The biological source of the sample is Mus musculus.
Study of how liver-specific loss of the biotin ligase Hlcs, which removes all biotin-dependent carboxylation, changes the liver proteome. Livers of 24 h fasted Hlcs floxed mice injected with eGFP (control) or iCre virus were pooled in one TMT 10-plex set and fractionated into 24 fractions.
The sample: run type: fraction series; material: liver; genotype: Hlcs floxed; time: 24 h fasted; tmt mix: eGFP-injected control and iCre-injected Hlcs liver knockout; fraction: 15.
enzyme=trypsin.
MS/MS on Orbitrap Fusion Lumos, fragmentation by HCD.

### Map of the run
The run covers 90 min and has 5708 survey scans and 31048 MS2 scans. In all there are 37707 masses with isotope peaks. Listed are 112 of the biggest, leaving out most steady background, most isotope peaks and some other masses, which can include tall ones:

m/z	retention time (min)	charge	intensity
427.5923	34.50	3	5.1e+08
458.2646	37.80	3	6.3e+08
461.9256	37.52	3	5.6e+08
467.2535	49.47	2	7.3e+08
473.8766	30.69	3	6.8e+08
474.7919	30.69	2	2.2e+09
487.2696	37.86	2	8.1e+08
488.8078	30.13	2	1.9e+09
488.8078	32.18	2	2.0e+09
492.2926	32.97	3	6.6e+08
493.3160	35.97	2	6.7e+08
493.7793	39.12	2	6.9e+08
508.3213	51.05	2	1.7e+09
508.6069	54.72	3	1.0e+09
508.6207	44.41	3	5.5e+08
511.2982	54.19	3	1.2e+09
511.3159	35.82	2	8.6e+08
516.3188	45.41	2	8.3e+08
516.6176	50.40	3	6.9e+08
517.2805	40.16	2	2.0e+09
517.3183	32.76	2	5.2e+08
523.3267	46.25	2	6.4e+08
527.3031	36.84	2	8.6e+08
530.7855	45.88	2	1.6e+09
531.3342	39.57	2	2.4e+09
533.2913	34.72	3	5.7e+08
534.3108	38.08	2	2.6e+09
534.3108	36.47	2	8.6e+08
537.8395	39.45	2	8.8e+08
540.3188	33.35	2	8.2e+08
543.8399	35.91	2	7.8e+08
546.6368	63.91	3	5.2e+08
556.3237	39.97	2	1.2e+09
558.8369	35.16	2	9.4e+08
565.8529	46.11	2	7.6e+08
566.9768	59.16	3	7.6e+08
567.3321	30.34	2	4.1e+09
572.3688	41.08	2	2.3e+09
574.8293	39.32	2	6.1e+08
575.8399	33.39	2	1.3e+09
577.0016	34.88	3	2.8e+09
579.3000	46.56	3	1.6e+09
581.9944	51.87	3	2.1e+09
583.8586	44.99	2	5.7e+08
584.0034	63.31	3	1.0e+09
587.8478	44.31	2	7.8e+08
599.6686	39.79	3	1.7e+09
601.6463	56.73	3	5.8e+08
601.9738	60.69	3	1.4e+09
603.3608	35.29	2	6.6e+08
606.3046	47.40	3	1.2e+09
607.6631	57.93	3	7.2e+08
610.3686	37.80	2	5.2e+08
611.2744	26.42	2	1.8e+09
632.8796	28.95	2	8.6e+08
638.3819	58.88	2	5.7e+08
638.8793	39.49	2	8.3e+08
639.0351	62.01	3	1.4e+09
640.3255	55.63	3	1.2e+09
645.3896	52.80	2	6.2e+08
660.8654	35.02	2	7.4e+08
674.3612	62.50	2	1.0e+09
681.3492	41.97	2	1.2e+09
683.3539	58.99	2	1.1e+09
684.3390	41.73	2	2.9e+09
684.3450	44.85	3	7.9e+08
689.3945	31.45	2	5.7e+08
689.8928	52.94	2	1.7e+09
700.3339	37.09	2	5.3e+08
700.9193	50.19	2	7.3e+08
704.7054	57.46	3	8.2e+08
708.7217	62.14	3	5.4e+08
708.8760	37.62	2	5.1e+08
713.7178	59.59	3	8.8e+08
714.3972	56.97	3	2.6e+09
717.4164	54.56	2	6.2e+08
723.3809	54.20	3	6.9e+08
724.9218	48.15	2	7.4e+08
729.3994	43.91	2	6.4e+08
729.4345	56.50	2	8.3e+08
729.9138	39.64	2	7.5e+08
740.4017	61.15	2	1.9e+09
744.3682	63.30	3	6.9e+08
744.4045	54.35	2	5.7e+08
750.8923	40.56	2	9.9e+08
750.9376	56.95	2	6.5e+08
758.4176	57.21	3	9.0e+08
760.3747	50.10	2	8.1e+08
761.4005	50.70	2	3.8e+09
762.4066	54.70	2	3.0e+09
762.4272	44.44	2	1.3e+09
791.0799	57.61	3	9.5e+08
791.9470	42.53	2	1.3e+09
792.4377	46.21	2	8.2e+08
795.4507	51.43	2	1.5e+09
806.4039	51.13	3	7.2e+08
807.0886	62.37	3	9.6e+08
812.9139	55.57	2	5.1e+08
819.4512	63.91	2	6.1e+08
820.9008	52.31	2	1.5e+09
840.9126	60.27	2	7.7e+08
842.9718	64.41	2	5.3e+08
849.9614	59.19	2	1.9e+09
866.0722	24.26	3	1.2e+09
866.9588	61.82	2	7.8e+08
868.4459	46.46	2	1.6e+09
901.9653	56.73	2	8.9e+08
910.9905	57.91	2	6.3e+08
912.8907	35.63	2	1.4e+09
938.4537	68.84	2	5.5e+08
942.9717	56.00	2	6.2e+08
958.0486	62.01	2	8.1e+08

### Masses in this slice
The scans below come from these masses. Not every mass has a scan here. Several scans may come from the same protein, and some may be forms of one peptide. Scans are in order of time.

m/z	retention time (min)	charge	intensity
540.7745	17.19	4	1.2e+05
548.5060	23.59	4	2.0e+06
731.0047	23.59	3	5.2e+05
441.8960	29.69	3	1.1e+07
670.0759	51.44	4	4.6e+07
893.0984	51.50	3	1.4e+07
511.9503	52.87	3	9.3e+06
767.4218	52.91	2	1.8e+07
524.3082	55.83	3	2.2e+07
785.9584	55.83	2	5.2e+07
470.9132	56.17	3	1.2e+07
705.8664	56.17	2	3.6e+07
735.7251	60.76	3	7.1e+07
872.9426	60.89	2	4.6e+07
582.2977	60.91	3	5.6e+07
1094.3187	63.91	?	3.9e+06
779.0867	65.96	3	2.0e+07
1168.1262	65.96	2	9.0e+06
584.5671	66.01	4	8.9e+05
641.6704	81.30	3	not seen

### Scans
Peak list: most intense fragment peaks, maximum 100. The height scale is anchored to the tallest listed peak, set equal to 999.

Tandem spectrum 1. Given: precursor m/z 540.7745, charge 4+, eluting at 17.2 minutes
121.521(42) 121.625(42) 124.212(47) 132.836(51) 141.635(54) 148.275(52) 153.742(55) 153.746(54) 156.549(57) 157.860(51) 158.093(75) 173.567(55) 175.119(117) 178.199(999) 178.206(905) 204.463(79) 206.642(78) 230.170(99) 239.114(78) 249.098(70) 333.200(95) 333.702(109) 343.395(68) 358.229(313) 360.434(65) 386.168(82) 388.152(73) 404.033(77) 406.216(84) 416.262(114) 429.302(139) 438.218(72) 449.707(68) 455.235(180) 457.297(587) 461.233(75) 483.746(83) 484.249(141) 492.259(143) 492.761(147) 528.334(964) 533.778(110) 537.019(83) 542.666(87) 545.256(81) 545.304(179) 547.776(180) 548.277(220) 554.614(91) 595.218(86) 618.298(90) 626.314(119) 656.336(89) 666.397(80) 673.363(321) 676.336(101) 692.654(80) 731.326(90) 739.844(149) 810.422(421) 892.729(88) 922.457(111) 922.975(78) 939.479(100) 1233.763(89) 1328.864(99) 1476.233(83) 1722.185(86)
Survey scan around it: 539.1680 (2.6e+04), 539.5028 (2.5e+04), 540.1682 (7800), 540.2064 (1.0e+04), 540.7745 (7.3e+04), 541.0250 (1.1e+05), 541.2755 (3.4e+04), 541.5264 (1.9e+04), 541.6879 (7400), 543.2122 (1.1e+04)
Leading candidate: [+229.1629]-QVAHEDGQQQHQEQLR (very high, 99%)
Assignments:
- 175.119: y1
- 416.262: y3
- 545.304: y4
- 673.363: y5
- 810.422: y6
- 533.778: y8²⁺
- 626.314: y10²⁺
- 358.229: b1
- 457.297: b2
- 528.334: b3
- 333.200: b4²⁺
- 455.235: b6²⁺
- 483.746: b7²⁺
- 547.776: b8²⁺
- 158.093: y1-NH3
- 656.336: y5-NH3
- 461.233: y7-NH3²⁺
- 429.302: a2
- 386.168: internal-QEQ
- 230.170: tag ion
- 548.277: b8²⁺ isotope

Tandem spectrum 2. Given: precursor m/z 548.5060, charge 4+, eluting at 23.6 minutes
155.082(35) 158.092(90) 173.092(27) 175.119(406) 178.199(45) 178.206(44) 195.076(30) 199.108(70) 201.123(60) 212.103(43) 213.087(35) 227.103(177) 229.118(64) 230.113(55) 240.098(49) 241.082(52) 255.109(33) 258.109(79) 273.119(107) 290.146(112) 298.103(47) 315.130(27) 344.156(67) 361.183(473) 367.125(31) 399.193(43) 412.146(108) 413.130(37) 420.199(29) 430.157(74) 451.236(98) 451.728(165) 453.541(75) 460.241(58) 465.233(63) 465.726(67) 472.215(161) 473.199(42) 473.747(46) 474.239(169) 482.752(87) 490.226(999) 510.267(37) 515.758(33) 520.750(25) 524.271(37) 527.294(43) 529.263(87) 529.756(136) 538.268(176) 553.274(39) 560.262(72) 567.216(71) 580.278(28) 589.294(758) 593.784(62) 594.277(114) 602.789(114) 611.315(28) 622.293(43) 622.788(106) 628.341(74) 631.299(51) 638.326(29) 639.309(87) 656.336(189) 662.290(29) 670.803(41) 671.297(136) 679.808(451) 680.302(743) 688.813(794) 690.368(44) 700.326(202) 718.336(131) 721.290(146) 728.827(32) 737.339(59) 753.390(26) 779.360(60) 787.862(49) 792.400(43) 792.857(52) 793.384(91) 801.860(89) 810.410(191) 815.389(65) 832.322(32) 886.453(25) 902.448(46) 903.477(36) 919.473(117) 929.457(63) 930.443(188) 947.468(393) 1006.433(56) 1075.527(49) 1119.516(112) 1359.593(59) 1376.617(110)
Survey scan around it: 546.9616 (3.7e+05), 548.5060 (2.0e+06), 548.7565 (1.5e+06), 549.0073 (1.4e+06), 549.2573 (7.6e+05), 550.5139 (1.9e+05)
Leading candidate: QELREPGHQEGDPEVEADR (very high, 99%)
Assignments:
- 175.119: y1
- 290.146: y2
- 361.183: y3
- 490.226: y4
- 589.294: y5
- 718.336: y6
- 815.389: y7
- 258.109: b2
- 527.294: b4
- 656.336: b5
- 753.390: b6
- 810.410: b7
- 947.468: b8
- 474.239: b8²⁺
- 1075.527: b9
- 538.268: b9²⁺
- 602.789: b10²⁺
- 631.299: b11²⁺
- 1376.617: b12
- 688.813: b12²⁺
- 737.339: b13²⁺
- 801.860: b14²⁺
- 158.092: y1-NH3
- 273.119: y2-NH3
- 344.156: y3-NH3
- 472.215: y4-H2O
- 473.199: y4-NH3
- 700.326: y6-H2O
- 399.193: y7-H2O²⁺
- 240.098: b2-H2O
- 241.082: b2-NH3
- 510.267: b4-NH3
- 638.326: b5-H2O
- 639.309: b5-NH3
- 792.400: b7-H2O
- 793.384: b7-NH3
- 929.457: b8-H2O
- 930.443: b8-NH3
- 465.233: b8-H2O²⁺
- 465.726: b8-NH3²⁺
- 529.263: b9-H2O²⁺
- 529.756: b9-NH3²⁺
- 593.784: b10-H2O²⁺
- 594.277: b10-NH3²⁺
- 622.293: b11-H2O²⁺
- 622.788: b11-NH3²⁺
- 1359.593: b12-NH3
- 679.808: b12-H2O²⁺
- 680.302: b12-NH3²⁺
- 728.827: b13-NH3²⁺
- 792.857: b14-H2O²⁺
- 230.113: a2
- 628.341: a5
- 919.473: a8
- 155.082: internal-PG
- 199.108: internal-EP-CO
- 201.123: internal-EV-CO
- 213.087: internal-DP
- 227.103: internal-EP
- 229.118: internal-EV
- 315.130: internal-QEG
- 420.199: internal-PGHQ
- 430.157: internal-QEGD

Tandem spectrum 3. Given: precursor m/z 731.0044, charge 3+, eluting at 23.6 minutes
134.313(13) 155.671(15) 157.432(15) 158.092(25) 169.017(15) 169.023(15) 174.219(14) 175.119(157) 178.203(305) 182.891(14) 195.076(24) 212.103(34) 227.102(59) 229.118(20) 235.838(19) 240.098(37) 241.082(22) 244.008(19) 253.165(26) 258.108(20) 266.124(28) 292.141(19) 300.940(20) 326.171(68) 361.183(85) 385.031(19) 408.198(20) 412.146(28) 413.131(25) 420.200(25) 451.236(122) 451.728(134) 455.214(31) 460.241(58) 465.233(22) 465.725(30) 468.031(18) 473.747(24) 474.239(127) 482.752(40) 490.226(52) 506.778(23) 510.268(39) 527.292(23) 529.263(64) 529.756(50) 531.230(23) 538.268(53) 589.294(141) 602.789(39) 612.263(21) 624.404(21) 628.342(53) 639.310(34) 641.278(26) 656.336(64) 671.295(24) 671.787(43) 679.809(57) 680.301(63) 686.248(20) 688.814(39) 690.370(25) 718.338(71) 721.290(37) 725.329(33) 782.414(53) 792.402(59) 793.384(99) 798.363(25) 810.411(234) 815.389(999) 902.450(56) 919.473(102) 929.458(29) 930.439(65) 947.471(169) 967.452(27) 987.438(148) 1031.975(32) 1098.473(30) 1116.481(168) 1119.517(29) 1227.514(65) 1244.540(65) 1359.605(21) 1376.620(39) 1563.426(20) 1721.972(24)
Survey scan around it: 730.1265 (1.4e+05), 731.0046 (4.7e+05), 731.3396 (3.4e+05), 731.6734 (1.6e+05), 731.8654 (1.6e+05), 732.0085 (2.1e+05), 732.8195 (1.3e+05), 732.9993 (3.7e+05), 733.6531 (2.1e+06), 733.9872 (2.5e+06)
Same neutral mass as scan 2, at another charge and at about the same time. The peaks in common include scan 2's b12, b12²⁺, y1, y3, y4, y5, y6 and y7.
Leading candidate: QELREPGHQEGDPEVEADR (very high, 99%)
Assignments:
- 175.119: y1
- 361.183: y3
- 490.226: y4
- 589.294: y5
- 718.338: y6
- 815.389: y7
- 408.198: y7²⁺
- 987.438: y9
- 1116.481: y10
- 1244.540: y11
- 967.452: y17²⁺
- 1031.975: y18²⁺
- 258.108: b2
- 527.292: b4
- 656.336: b5
- 810.411: b7
- 947.471: b8
- 474.239: b8²⁺
- 538.268: b9²⁺
- 602.789: b10²⁺
- 1376.620: b12
- 688.814: b12²⁺
- 158.092: y1-NH3
- 798.363: y7-NH3
- 1098.473: y10-H2O
- 1227.514: y11-NH3
- 240.098: b2-H2O
- 241.082: b2-NH3
- 510.268: b4-NH3
- 639.310: b5-NH3
- 792.402: b7-H2O
- 793.384: b7-NH3
- 929.458: b8-H2O
- 930.439: b8-NH3
- 465.233: b8-H2O²⁺
- 465.725: b8-NH3²⁺
- 529.263: b9-H2O²⁺
- 529.756: b9-NH3²⁺
- 679.809: b12-H2O²⁺
- 680.301: b12-NH3²⁺
- 628.342: a5
- 782.414: a7
- 919.473: a8
- 725.329: p-NH3³⁺
- 227.102: internal-EP
- 229.118: internal-EV
- 266.124: internal-HQ
- 292.141: internal-PGH
- 326.171: internal-PEV
- 420.200: internal-PGHQ
- 455.214: internal-PEVE
- 641.278: internal-PEVEAD

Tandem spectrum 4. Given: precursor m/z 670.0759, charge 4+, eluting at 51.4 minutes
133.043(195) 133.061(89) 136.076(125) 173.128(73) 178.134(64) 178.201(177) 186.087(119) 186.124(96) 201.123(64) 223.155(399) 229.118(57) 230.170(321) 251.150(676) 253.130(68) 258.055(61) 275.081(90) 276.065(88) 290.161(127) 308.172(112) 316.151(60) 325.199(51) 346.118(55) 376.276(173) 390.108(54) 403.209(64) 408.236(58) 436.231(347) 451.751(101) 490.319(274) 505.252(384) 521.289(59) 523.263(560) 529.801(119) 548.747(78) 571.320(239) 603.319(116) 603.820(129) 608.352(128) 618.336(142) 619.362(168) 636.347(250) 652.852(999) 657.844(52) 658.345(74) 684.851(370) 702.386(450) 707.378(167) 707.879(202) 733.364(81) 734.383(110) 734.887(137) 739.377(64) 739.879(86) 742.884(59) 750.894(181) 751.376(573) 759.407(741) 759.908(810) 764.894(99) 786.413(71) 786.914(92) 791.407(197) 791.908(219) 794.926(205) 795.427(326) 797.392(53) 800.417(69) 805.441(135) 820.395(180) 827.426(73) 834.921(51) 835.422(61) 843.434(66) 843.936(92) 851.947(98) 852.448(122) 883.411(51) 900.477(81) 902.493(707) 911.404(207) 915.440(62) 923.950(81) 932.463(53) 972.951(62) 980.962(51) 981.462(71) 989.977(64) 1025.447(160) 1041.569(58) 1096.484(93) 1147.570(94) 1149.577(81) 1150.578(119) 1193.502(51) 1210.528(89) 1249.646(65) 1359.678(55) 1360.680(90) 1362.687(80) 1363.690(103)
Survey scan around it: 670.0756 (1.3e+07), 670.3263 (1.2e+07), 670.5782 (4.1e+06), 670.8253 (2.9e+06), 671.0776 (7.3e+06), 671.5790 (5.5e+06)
Leading candidate: HLGQSLDC[+57.0215]NANVYM[+15.9949]RPWENK[+229.1629] (very high, 99%)
Assignments:
- 376.276: y1
- 490.319: y2
- 619.362: y3
- 805.441: y4
- 902.493: y5
- 451.751: y5²⁺
- 529.801: y6²⁺
- 603.319: y7²⁺
- 684.851: y8²⁺
- 734.383: y9²⁺
- 791.407: y10²⁺
- 251.150: b2
- 308.172: b3
- 436.231: b4
- 523.263: b5
- 636.347: b6
- 751.376: b7
- 911.404: b8
- 1025.447: b9
- 1096.484: b10
- 548.747: b10²⁺
- 1210.528: b11
- 1041.569: y6-NH3
- 521.289: y6-NH3²⁺
- 571.320: y7-CH4SO²⁺
- 652.852: y8-CH4SO²⁺
- 702.386: y9-CH4SO²⁺
- 759.407: y10-CH4SO²⁺
- 290.161: b3-H2O
- 505.252: b5-H2O
- 253.130: b5-H2O²⁺
- 618.336: b6-H2O
- 733.364: b7-H2O
- 1193.502: b11-NH3
- 223.155: a2
- 408.236: a4
- 608.352: a6
- 883.411: a8
- 173.128: internal-SL-CO
- 186.087: internal-GQ
- 201.123: internal-SL
- 229.118: internal-LD
- 275.081: internal-C[+57.0215]N
- 276.065: internal-DC[+57.0215]
- 316.151: internal-SLD
- 346.118: internal-C[+57.0215]NA
- 390.108: internal-DC[+57.0215]N
- 133.043: imm C(cam)
- 136.076: imm Y
- 230.170: tag ion
- 603.820: y7²⁺ isotope
- 734.887: y9²⁺ isotope
- 759.908: y10-CH4SO²⁺ isotope
- 791.908: y10²⁺ isotope

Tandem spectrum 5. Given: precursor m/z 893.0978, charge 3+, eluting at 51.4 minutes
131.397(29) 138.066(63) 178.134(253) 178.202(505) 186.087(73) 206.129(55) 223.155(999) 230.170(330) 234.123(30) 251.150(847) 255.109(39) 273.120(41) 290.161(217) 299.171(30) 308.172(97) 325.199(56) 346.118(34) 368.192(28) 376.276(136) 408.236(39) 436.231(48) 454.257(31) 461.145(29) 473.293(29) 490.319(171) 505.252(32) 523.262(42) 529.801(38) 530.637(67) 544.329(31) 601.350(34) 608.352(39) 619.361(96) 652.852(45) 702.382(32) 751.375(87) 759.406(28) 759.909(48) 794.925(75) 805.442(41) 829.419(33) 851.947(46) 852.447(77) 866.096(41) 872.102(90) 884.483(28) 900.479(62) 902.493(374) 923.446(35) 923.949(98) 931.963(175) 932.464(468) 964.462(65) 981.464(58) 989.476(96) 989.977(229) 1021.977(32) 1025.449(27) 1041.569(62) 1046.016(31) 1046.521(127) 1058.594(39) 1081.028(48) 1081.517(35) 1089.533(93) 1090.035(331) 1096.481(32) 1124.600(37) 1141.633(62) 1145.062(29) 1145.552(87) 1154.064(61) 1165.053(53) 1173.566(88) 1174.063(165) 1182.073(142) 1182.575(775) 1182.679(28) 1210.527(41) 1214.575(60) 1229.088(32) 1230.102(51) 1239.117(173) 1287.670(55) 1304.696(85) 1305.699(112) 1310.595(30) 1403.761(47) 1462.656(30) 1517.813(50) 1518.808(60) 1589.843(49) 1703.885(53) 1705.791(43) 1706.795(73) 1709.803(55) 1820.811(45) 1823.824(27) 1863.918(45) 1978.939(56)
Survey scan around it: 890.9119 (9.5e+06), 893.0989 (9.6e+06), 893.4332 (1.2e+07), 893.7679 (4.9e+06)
Same neutral mass as scan 4, in a different charge state and at about the same time. Recurring here: that scan's b10, b11, y1, y2, y3, y4, y5 and y6²⁺.
Leading candidate: HLGQSLDC[+57.0215]NANVYM[+15.9949]RPWENK[+229.1629] (high, 95%); HLGQSLDC[+57.0215]NANYVM[+15.9949]RPWENK[+229.1629] (very low, 5%)
Assignments (first sequence):
- 376.276: y1
- 490.319: y2
- 619.361: y3
- 805.442: y4
- 902.493: y5
- 1058.594: y6
- 529.801: y6²⁺
- 251.150: b2
- 308.172: b3
- 436.231: b4
- 523.262: b5
- 751.375: b7
- 1025.449: b9
- 1096.481: b10
- 1210.527: b11
- 473.293: y2-NH3
- 601.350: y3-H2O
- 884.483: y5-H2O
- 1041.569: y6-NH3
- 1141.633: y7-CH4SO
- 1304.696: y8-CH4SO
- 1403.761: y9-CH4SO
- 1517.813: y10-CH4SO
- 290.161: b3-H2O
- 505.252: b5-H2O
- 223.155: a2
- 408.236: a4
- 255.109: internal-GQS-H2O
- 273.120: internal-GQS
- 299.171: internal-LGQ
- 346.118: internal-C[+57.0215]NA
- 461.145: internal-DC[+57.0215]NA
- 230.170: tag ion
- 1305.699: y8-CH4SO isotope
- 1518.808: y10-CH4SO isotope

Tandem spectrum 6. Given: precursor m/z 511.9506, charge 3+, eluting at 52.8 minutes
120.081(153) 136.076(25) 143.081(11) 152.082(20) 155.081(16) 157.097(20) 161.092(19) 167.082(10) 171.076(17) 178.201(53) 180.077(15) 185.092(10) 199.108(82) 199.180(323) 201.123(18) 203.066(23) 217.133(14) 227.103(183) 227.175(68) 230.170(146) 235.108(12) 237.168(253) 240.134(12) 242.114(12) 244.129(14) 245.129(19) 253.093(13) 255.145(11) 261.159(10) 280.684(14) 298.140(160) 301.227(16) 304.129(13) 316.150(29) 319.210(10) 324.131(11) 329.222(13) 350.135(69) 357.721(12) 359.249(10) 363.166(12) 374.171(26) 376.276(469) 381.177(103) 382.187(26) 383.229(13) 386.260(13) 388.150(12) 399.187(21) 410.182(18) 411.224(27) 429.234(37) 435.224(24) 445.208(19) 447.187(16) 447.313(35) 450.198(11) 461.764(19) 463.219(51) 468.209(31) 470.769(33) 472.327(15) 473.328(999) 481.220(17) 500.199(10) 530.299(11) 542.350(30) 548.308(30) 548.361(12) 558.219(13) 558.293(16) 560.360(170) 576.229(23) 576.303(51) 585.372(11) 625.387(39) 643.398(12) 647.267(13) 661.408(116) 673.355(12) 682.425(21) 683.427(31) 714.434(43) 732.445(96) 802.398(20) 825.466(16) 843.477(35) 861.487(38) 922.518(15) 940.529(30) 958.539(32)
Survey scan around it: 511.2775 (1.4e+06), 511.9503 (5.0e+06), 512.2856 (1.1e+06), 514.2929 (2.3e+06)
Leading candidate: LISDFPEATSPK[+229.1629] (very high, 99%)
Assignments:
- 376.276: y1
- 473.328: y2
- 237.168: y2²⁺
- 560.360: y3
- 280.684: y3²⁺
- 661.408: y4
- 732.445: y5
- 861.487: y6
- 958.539: y7
- 227.175: b2
- 429.234: b4
- 576.303: b5
- 673.355: b6
- 802.398: b7
- 359.249: y1-NH3
- 542.350: y3-H2O
- 643.398: y4-H2O
- 714.434: y5-H2O
- 357.721: y5-H2O²⁺
- 843.477: y6-H2O
- 940.529: y7-H2O
- 470.769: y7-H2O²⁺
- 411.224: b4-H2O
- 558.293: b5-H2O
- 199.180: a2
- 548.308: a5
- 157.097: internal-SP-CO
- 167.082: internal-SP-H2O
- 185.092: internal-SP
- 199.108: internal-PE-CO
- 201.123: internal-IS
- 203.066: internal-SD
- 217.133: internal-FP-CO
- 227.103: internal-PE
- 245.129: internal-FP
- 298.140: internal-PEA
- 316.150: internal-ISD
- 350.135: internal-SDF
- 374.171: internal-FPE
- 399.187: internal-PEAT
- 445.208: internal-FPEA
- 447.187: internal-SDFP
- 463.219: internal-ISDF
- 120.081: imm F
- 230.170: tag ion

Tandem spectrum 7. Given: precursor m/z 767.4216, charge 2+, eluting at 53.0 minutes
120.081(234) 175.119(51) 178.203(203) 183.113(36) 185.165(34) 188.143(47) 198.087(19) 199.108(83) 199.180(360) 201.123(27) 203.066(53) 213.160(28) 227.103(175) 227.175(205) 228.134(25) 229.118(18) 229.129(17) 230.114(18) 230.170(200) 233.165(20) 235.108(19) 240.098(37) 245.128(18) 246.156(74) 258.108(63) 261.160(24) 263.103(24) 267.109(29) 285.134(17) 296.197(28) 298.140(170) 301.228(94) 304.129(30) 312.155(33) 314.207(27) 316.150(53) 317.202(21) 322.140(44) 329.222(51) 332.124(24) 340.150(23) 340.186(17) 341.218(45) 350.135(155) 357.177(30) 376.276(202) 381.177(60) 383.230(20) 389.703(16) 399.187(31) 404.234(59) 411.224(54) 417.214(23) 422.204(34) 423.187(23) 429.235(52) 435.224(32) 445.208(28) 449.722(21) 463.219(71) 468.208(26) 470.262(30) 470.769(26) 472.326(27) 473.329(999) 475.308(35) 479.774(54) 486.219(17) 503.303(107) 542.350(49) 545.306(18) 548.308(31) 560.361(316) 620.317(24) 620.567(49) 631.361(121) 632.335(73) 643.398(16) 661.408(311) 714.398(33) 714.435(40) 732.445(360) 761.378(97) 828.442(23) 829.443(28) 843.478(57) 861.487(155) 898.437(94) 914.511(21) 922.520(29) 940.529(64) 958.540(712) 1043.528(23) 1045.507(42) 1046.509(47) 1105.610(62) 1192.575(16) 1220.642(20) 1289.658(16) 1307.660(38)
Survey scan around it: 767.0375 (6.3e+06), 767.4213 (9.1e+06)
The same neutral mass as scan 6, in a different charge state and at about the same time. Shared peaks include scan 6's b4, y1, y2, y3, y4, y5, y6 and y7.
Leading candidate: LISDFPEATSPK[+229.1629] (very high, 99%)
Assignments:
- 376.276: y1
- 473.329: y2
- 560.361: y3
- 661.408: y4
- 732.445: y5
- 861.487: y6
- 958.540: y7
- 479.774: y7²⁺
- 1105.610: y8
- 1220.642: y9
- 1307.660: y10
- 227.175: b2
- 314.207: b3
- 429.235: b4
- 542.350: y3-H2O
- 643.398: y4-H2O
- 714.435: y5-H2O
- 843.478: y6-H2O
- 940.529: y7-H2O
- 470.769: y7-H2O²⁺
- 1289.658: y10-H2O
- 296.197: b3-H2O
- 411.224: b4-H2O
- 199.180: a2
- 183.113: internal-IS-H2O
- 199.108: internal-PE-CO
- 201.123: internal-IS
- 203.066: internal-SD
- 227.103: internal-PE
- 235.108: internal-DF-CO
- 245.128: internal-FP
- 263.103: internal-DF
- 298.140: internal-PEA
- 316.150: internal-ISD
- 332.124: internal-SDF-H2O
- 350.135: internal-SDF
- 357.177: internal-ATSP
- 399.187: internal-PEAT
- 445.208: internal-FPEA
- 463.219: internal-ISDF
- 486.219: internal-PEATS
- 120.081: imm F
- 230.170: tag ion

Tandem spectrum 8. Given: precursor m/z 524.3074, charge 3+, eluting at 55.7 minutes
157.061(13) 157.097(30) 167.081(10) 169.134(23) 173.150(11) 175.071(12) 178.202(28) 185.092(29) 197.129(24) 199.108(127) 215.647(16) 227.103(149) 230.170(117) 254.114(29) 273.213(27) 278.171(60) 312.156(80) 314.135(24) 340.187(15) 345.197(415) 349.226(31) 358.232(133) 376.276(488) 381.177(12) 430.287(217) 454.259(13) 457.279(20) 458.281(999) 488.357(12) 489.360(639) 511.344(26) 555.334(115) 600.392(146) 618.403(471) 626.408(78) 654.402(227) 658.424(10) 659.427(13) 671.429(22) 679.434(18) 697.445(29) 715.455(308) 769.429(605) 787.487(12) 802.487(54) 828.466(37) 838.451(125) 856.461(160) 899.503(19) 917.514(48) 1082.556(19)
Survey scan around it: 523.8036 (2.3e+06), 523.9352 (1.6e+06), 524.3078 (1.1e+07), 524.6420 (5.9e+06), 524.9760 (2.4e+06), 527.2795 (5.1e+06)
Leading candidate: [+229.1629]-DIPVDSPELK[+229.1629] (very high, 99%)
Assignments:
- 376.276: y1
- 489.360: y2
- 618.403: y3
- 715.455: y4
- 358.232: y4²⁺
- 802.487: y5
- 917.514: y6
- 345.197: b1
- 458.281: b2
- 555.334: b3
- 654.402: b4
- 769.429: b5
- 856.461: b6
- 1082.556: b8
- 600.392: y3-H2O
- 697.445: y4-H2O
- 349.226: y4-H2O²⁺
- 899.503: y6-H2O
- 838.451: b6-H2O
- 430.287: a2
- 626.408: a4
- 828.466: a6
- 157.097: internal-SP-CO
- 167.081: internal-SP-H2O
- 169.134: internal-PV-CO
- 185.092: internal-SP
- 197.129: internal-PV
- 199.108: internal-PE-CO
- 227.103: internal-PE
- 312.156: internal-PVD
- 314.135: internal-SPE
- 340.187: internal-PEL
- 230.170: tag ion

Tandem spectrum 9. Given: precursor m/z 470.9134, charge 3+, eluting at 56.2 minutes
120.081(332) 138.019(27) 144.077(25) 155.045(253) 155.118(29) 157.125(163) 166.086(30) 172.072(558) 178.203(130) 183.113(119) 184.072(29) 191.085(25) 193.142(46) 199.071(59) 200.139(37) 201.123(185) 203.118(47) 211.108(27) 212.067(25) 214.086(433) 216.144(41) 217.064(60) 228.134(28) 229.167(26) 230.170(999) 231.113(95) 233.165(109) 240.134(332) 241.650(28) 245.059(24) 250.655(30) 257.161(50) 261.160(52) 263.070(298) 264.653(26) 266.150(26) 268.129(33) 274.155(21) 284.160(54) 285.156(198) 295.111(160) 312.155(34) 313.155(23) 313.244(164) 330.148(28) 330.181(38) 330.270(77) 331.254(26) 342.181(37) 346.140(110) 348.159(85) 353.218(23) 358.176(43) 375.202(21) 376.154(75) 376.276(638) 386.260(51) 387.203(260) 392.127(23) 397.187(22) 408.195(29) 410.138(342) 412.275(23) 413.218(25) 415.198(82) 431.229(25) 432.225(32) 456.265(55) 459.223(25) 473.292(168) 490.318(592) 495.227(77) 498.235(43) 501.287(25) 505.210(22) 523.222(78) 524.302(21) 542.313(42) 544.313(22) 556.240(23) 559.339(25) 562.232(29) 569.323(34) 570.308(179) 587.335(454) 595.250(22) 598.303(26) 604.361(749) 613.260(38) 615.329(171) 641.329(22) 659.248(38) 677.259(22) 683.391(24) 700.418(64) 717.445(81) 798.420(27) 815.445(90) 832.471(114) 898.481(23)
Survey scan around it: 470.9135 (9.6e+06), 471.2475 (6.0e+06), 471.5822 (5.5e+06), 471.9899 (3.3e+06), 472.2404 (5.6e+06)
Leading candidate: GNLFM[+15.9949]DINNK[+229.1629] (very high, 99%)
Assignments:
- 376.276: y1
- 490.318: y2
- 604.361: y3
- 717.445: y4
- 832.471: y5
- 172.072: b2
- 285.156: b3
- 432.225: b4
- 473.292: y2-NH3
- 587.335: y3-NH3
- 700.418: y4-NH3
- 815.445: y5-NH3
- 155.045: b2-NH3
- 268.129: b3-NH3
- 415.198: b4-NH3
- 562.232: b5-NH3
- 677.259: b6-NH3
- 144.077: a2
- 257.161: a3
- 200.139: internal-NL-CO
- 228.134: internal-NL
- 233.165: internal-LF-CO
- 261.160: internal-LF
- 263.070: internal-M[+15.9949]D
- 295.111: internal-FM[+15.9949]
- 375.202: internal-NLF
- 376.154: internal-M[+15.9949]DI
- 408.195: internal-LFM[+15.9949]
- 410.138: internal-FM[+15.9949]D
- 523.222: internal-LFM[+15.9949]D
- 120.081: imm F
- 230.170: tag ion

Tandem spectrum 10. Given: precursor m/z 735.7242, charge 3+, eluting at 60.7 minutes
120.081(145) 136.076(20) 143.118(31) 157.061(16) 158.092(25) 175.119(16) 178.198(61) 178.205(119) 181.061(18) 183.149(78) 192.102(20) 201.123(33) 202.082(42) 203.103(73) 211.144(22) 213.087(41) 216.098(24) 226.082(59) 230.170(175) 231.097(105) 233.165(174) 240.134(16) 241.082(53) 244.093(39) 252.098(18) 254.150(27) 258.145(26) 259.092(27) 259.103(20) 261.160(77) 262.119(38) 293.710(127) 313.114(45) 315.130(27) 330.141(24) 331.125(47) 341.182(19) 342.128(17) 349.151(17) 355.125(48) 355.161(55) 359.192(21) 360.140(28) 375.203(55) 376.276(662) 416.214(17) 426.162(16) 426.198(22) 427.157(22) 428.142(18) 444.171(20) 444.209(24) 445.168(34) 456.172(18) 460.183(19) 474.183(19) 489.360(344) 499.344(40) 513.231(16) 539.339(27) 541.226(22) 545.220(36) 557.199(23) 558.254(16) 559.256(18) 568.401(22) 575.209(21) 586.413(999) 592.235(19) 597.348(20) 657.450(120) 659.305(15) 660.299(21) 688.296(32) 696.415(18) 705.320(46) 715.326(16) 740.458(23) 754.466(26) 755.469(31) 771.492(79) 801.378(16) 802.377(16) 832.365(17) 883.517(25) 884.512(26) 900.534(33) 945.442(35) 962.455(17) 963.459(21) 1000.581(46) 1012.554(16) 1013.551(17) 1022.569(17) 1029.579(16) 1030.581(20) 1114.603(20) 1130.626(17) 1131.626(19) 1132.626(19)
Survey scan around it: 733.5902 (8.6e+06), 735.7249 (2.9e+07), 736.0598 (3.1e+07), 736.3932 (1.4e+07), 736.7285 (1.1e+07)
Leading candidate: IFNSGADLSGITEENAPLK[+229.1629] (very high, 99%)
Assignments:
- 376.276: y1
- 489.360: y2
- 586.413: y3
- 293.710: y3²⁺
- 657.450: y4
- 771.492: y5
- 900.534: y6
- 1029.579: y7
- 1130.626: y8
- 261.160: b2
- 375.203: b3
- 705.320: b7
- 962.455: b10
- 568.401: y3-H2O
- 754.466: y5-NH3
- 1012.554: y7-NH3
- 688.296: b7-NH3
- 801.378: b8-NH3
- 233.165: a2
- 183.149: internal-PL-CO
- 201.123: internal-LS
- 202.082: internal-NS
- 203.103: internal-TE-CO
- 211.144: internal-PL
- 213.087: internal-TE-H2O
- 216.098: internal-SGA
- 226.082: internal-EN-H2O
- 231.097: internal-TE
- 240.134: internal-LSG-H2O
- 241.082: internal-EE-H2O
- 244.093: internal-EN
- 258.145: internal-LSG
- 259.092: internal-EE
- 259.103: internal-NSG
- 262.119: internal-FN
- 315.130: internal-ENA
- 330.141: internal-NSGA
- 331.125: internal-SGAD
- 342.128: internal-TEE-H2O
- 349.151: internal-FNS
- 359.192: internal-SGIT
- 360.140: internal-TEE
- 444.171: internal-EENA
- 474.183: internal-TEEN
- 120.081: imm F
- 230.170: tag ion
- 802.377: b8-NH3 isotope
- 1013.551: y7-NH3 isotope
- 1030.581: y7 isotope
- 1131.626: y8 isotope
- 1132.626: y8 2nd isotope

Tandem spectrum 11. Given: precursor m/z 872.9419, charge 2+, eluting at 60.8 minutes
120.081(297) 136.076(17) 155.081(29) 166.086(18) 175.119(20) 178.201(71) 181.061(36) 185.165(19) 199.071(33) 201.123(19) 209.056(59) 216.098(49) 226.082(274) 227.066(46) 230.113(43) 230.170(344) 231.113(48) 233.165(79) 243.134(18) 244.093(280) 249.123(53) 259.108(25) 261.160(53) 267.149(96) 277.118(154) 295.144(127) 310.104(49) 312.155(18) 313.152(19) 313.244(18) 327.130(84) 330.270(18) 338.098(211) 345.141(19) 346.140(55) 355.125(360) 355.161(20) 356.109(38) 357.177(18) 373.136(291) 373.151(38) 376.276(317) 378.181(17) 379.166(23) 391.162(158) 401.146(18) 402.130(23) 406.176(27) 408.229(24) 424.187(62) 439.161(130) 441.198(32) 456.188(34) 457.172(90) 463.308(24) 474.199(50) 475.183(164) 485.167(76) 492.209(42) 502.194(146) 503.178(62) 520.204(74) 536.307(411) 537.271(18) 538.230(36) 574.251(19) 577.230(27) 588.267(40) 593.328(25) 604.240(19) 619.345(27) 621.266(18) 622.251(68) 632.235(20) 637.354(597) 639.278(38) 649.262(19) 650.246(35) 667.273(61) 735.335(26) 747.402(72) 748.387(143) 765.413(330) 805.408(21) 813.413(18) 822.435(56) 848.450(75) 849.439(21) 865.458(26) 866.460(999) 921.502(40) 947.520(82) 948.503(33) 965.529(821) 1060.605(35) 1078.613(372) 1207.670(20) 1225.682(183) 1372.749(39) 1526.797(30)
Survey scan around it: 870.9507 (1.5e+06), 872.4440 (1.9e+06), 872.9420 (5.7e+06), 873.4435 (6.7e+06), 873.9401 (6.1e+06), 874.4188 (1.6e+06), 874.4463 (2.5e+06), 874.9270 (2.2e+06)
Leading candidate: ENEFFIVTQTC[+57.0215]K[+229.1629] (very high, 99%)
Assignments:
- 376.276: y1
- 536.307: y2
- 637.354: y3
- 765.413: y4
- 866.460: y5
- 965.529: y6
- 1078.613: y7
- 1225.682: y8
- 1372.749: y9
- 244.093: b2
- 373.136: b3
- 520.204: b4
- 667.273: b5
- 619.345: y3-H2O
- 747.402: y4-H2O
- 748.387: y4-NH3
- 848.450: y5-H2O
- 849.439: y5-NH3
- 947.520: y6-H2O
- 948.503: y6-NH3
- 1060.605: y7-H2O
- 1207.670: y8-H2O
- 226.082: b2-H2O
- 227.066: b2-NH3
- 355.125: b3-H2O
- 356.109: b3-NH3
- 502.194: b4-H2O
- 503.178: b4-NH3
- 649.262: b5-H2O
- 650.246: b5-NH3
- 216.098: a2
- 345.141: a3
- 492.209: a4
- 639.278: a5
- 201.123: internal-VT
- 230.113: internal-TQ
- 233.165: internal-FI-CO
- 249.123: internal-EF-CO
- 259.108: internal-EF-H2O
- 261.160: internal-FI
- 267.149: internal-FF-CO
- 277.118: internal-EF
- 295.144: internal-FF
- 373.151: internal-NEF-H2O
- 391.162: internal-NEF
- 406.176: internal-EFF-H2O
- 408.229: internal-FFI
- 424.187: internal-EFF
- 537.271: internal-EFFI
- 538.230: internal-NEFF
- 120.081: imm F
- 230.170: tag ion

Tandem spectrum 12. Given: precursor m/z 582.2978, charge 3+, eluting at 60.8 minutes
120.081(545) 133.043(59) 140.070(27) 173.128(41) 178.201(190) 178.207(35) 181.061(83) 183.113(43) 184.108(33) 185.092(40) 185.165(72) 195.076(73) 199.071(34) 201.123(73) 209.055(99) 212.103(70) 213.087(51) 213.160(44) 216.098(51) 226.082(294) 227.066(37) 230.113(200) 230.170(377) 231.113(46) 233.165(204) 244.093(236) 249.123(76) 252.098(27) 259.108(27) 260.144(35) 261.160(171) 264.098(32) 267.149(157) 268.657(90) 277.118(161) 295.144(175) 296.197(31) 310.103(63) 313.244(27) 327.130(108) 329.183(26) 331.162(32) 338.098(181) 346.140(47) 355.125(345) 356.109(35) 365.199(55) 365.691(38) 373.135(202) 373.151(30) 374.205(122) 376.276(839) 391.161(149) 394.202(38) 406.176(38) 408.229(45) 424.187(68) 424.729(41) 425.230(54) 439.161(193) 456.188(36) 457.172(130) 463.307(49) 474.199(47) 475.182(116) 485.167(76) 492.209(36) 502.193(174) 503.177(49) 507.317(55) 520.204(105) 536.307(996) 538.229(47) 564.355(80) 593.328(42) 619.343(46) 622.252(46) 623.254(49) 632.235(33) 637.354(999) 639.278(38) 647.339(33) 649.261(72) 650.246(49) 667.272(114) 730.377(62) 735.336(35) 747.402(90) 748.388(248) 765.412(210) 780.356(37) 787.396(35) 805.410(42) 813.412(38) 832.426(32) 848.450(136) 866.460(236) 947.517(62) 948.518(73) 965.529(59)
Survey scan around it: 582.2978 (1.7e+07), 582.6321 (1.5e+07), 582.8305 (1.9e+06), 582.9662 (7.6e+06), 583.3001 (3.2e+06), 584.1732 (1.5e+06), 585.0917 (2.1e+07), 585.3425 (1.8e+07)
Same neutral mass as scan 11, in a different charge state and at about the same time. The peaks in common include that scan's b4, b5, y1, y2, y3, y4, y5 and y6.
Leading candidate: ENEFFIVTQTC[+57.0215]K[+229.1629] (very high, 99%)
Assignments:
- 376.276: y1
- 536.307: y2
- 268.657: y2²⁺
- 637.354: y3
- 765.412: y4
- 866.460: y5
- 965.529: y6
- 244.093: b2
- 373.135: b3
- 520.204: b4
- 667.272: b5
- 780.356: b6
- 260.144: y2-NH3²⁺
- 619.343: y3-H2O
- 747.402: y4-H2O
- 748.388: y4-NH3
- 374.205: y4-H2O²⁺
- 848.450: y5-H2O
- 424.729: y5-H2O²⁺
- 947.517: y6-H2O
- 226.082: b2-H2O
- 227.066: b2-NH3
- 355.125: b3-H2O
- 356.109: b3-NH3
- 502.193: b4-H2O
- 503.177: b4-NH3
- 649.261: b5-H2O
- 650.246: b5-NH3
- 216.098: a2
- 492.209: a4
- 639.278: a5
- 173.128: internal-VT-CO
- 183.113: internal-VT-H2O
- 185.165: internal-IV-CO
- 201.123: internal-VT
- 212.103: internal-TQ-H2O
- 213.160: internal-IV
- 230.113: internal-TQ
- 233.165: internal-FI-CO
- 249.123: internal-EF-CO
- 259.108: internal-EF-H2O
- 261.160: internal-FI
- 267.149: internal-FF-CO
- 277.118: internal-EF
- 295.144: internal-FF
- 329.183: internal-VTQ
- 331.162: internal-TQT
- 373.151: internal-NEF-H2O
- 391.161: internal-NEF
- 406.176: internal-EFF-H2O
- 408.229: internal-FFI
- 424.187: internal-EFF
- 538.229: internal-NEFF
- 120.081: imm F
- 133.043: imm C(cam)
- 230.170: tag ion
- 948.518: y6-H2O isotope

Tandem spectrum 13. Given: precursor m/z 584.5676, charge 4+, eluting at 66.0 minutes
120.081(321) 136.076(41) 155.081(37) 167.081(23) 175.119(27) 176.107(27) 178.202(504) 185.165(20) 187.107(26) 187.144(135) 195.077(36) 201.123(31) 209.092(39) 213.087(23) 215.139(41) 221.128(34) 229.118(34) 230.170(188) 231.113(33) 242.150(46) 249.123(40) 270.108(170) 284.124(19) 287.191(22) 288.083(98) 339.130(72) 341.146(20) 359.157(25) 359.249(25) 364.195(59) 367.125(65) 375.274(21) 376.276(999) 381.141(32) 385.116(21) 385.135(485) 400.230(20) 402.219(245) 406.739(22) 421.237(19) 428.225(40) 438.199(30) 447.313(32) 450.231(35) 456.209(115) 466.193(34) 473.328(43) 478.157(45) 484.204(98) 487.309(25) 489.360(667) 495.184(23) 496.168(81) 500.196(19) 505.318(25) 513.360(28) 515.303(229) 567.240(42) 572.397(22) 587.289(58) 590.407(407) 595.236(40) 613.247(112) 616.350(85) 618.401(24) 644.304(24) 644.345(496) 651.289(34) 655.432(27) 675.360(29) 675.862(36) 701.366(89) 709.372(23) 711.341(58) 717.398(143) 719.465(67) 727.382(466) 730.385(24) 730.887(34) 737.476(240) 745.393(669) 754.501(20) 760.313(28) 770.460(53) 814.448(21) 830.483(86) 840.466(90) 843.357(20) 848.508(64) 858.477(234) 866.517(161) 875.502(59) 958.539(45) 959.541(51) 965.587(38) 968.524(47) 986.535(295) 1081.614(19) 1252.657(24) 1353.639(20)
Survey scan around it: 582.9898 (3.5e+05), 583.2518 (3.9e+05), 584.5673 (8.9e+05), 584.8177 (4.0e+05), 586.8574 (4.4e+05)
Leading candidate: [+229.1629]-GDLETLQPGDDVEFTIK[+229.1629] (very high, 99%)
Assignments:
- 376.276: y1
- 489.360: y2
- 590.407: y3
- 737.476: y4
- 866.517: y5
- 965.587: y6
- 1252.657: y9
- 675.360: y10²⁺
- 287.191: b1
- 402.219: b2
- 515.303: b3
- 644.345: b4
- 745.393: b5
- 858.477: b6
- 986.535: b7
- 359.249: y1-NH3
- 572.397: y3-H2O
- 719.465: y4-H2O
- 848.508: y5-H2O
- 730.385: y11-H2O²⁺
- 727.382: b5-H2O
- 840.466: b6-H2O
- 968.524: b7-H2O
- 1353.639: b11-NH3
- 487.309: a3
- 616.350: a4
- 717.398: a5
- 830.483: a6
- 958.539: a7
- 155.081: internal-PG
- 187.144: internal-TL-CO
- 201.123: internal-DL-CO
- 215.139: internal-TL
- 221.128: internal-FT-CO
- 229.118: internal-DL
- 231.113: internal-FT-H2O
- 242.150: internal-LQ
- 249.123: internal-FT
- 270.108: internal-PGD
- 288.083: internal-GDD
- 385.135: internal-PGDD
- 484.204: internal-PGDDV
- 613.247: internal-PGDDVE
- 120.081: imm F
- 230.170: tag ion
- 675.862: y10²⁺ isotope
- 730.887: y11-H2O²⁺ isotope
- 959.541: a7 isotope

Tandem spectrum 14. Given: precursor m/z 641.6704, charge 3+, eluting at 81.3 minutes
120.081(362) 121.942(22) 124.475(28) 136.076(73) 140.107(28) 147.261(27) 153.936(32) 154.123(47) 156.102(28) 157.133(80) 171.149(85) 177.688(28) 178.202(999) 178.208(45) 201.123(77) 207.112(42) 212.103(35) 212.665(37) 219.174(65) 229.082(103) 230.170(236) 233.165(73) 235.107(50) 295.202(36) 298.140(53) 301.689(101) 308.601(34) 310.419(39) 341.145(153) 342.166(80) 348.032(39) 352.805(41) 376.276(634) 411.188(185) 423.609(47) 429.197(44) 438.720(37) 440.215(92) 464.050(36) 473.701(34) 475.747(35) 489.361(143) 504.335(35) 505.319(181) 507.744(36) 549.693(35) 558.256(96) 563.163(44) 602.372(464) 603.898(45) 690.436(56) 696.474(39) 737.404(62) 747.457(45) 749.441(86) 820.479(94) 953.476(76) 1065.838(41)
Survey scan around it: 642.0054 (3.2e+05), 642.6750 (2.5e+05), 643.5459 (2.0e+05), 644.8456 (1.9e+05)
Leading candidate: [+42.0106]-ADLSFIEDAVAFPEK[+229.1629] (very high, 99%)
Assignments:
- 376.276: y1
- 505.319: y2
- 602.372: y3
- 301.689: y3²⁺
- 749.441: y4
- 820.479: y5
- 229.082: b2
- 342.166: b3
- 429.197: b4
- 411.188: b4-H2O
- 558.256: b5-H2O
- 201.123: internal-LS
- 207.112: internal-SF-CO
- 235.107: internal-SF
- 120.081: imm F
- 230.170: tag ion

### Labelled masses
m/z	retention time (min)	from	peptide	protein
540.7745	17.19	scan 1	[+229.1629]-QVAHEDGQQQHQEQLR	Golim4
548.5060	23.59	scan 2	QELREPGHQEGDPEVEADR	Golim4
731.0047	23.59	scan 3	QELREPGHQEGDPEVEADR	Golim4
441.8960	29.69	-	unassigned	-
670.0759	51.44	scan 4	HLGQSLDC[+57.0215]NANVYM[+15.9949]RPWENK[+229.1629]	Kng1
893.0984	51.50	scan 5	HLGQSLDC[+57.0215]NANVYM[+15.9949]RPWENK[+229.1629]	Kng1
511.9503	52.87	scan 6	LISDFPEATSPK[+229.1629]	Kng1
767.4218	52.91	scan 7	LISDFPEATSPK[+229.1629]	Kng1
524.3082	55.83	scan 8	[+229.1629]-DIPVDSPELK[+229.1629]	Kng1
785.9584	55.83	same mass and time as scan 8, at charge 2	[+229.1629]-DIPVDSPELK[+229.1629]	Kng1
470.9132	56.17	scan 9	GNLFM[+15.9949]DINNK[+229.1629]	Kng1
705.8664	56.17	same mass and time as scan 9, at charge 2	GNLFM[+15.9949]DINNK[+229.1629]	Kng1
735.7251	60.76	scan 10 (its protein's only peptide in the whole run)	IFNSGADLSGITEENAPLK[+229.1629]	Serpina1e (rests on one peptide)
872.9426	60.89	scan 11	ENEFFIVTQTC[+57.0215]K[+229.1629]	Kng1
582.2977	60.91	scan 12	ENEFFIVTQTC[+57.0215]K[+229.1629]	Kng1
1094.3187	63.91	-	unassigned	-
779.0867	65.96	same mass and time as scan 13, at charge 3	[+229.1629]-GDLETLQPGDDVEFTIK[+229.1629]	Csde1
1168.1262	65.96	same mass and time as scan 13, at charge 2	[+229.1629]-GDLETLQPGDDVEFTIK[+229.1629]	Csde1
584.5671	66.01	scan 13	[+229.1629]-GDLETLQPGDDVEFTIK[+229.1629]	Csde1
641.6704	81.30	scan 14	[+42.0106]-ADLSFIEDAVAFPEK[+229.1629]	Ca8

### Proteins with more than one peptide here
- Scans 1, 2 and 3: 2 peptides of Golgi integral membrane protein 4 (Golim4, Q8BXA1). These scans cover residues 425-440 and 487-505 of its 655 residues.
- Scans 4, 5, 6, 7, 8, 9, 11 and 12: 5 peptides of Kininogen-1 (Kng1, O08677). These scans cover residues 115-126, 230-239, 269-278, 343-362 and 619-630 of its 661 residues.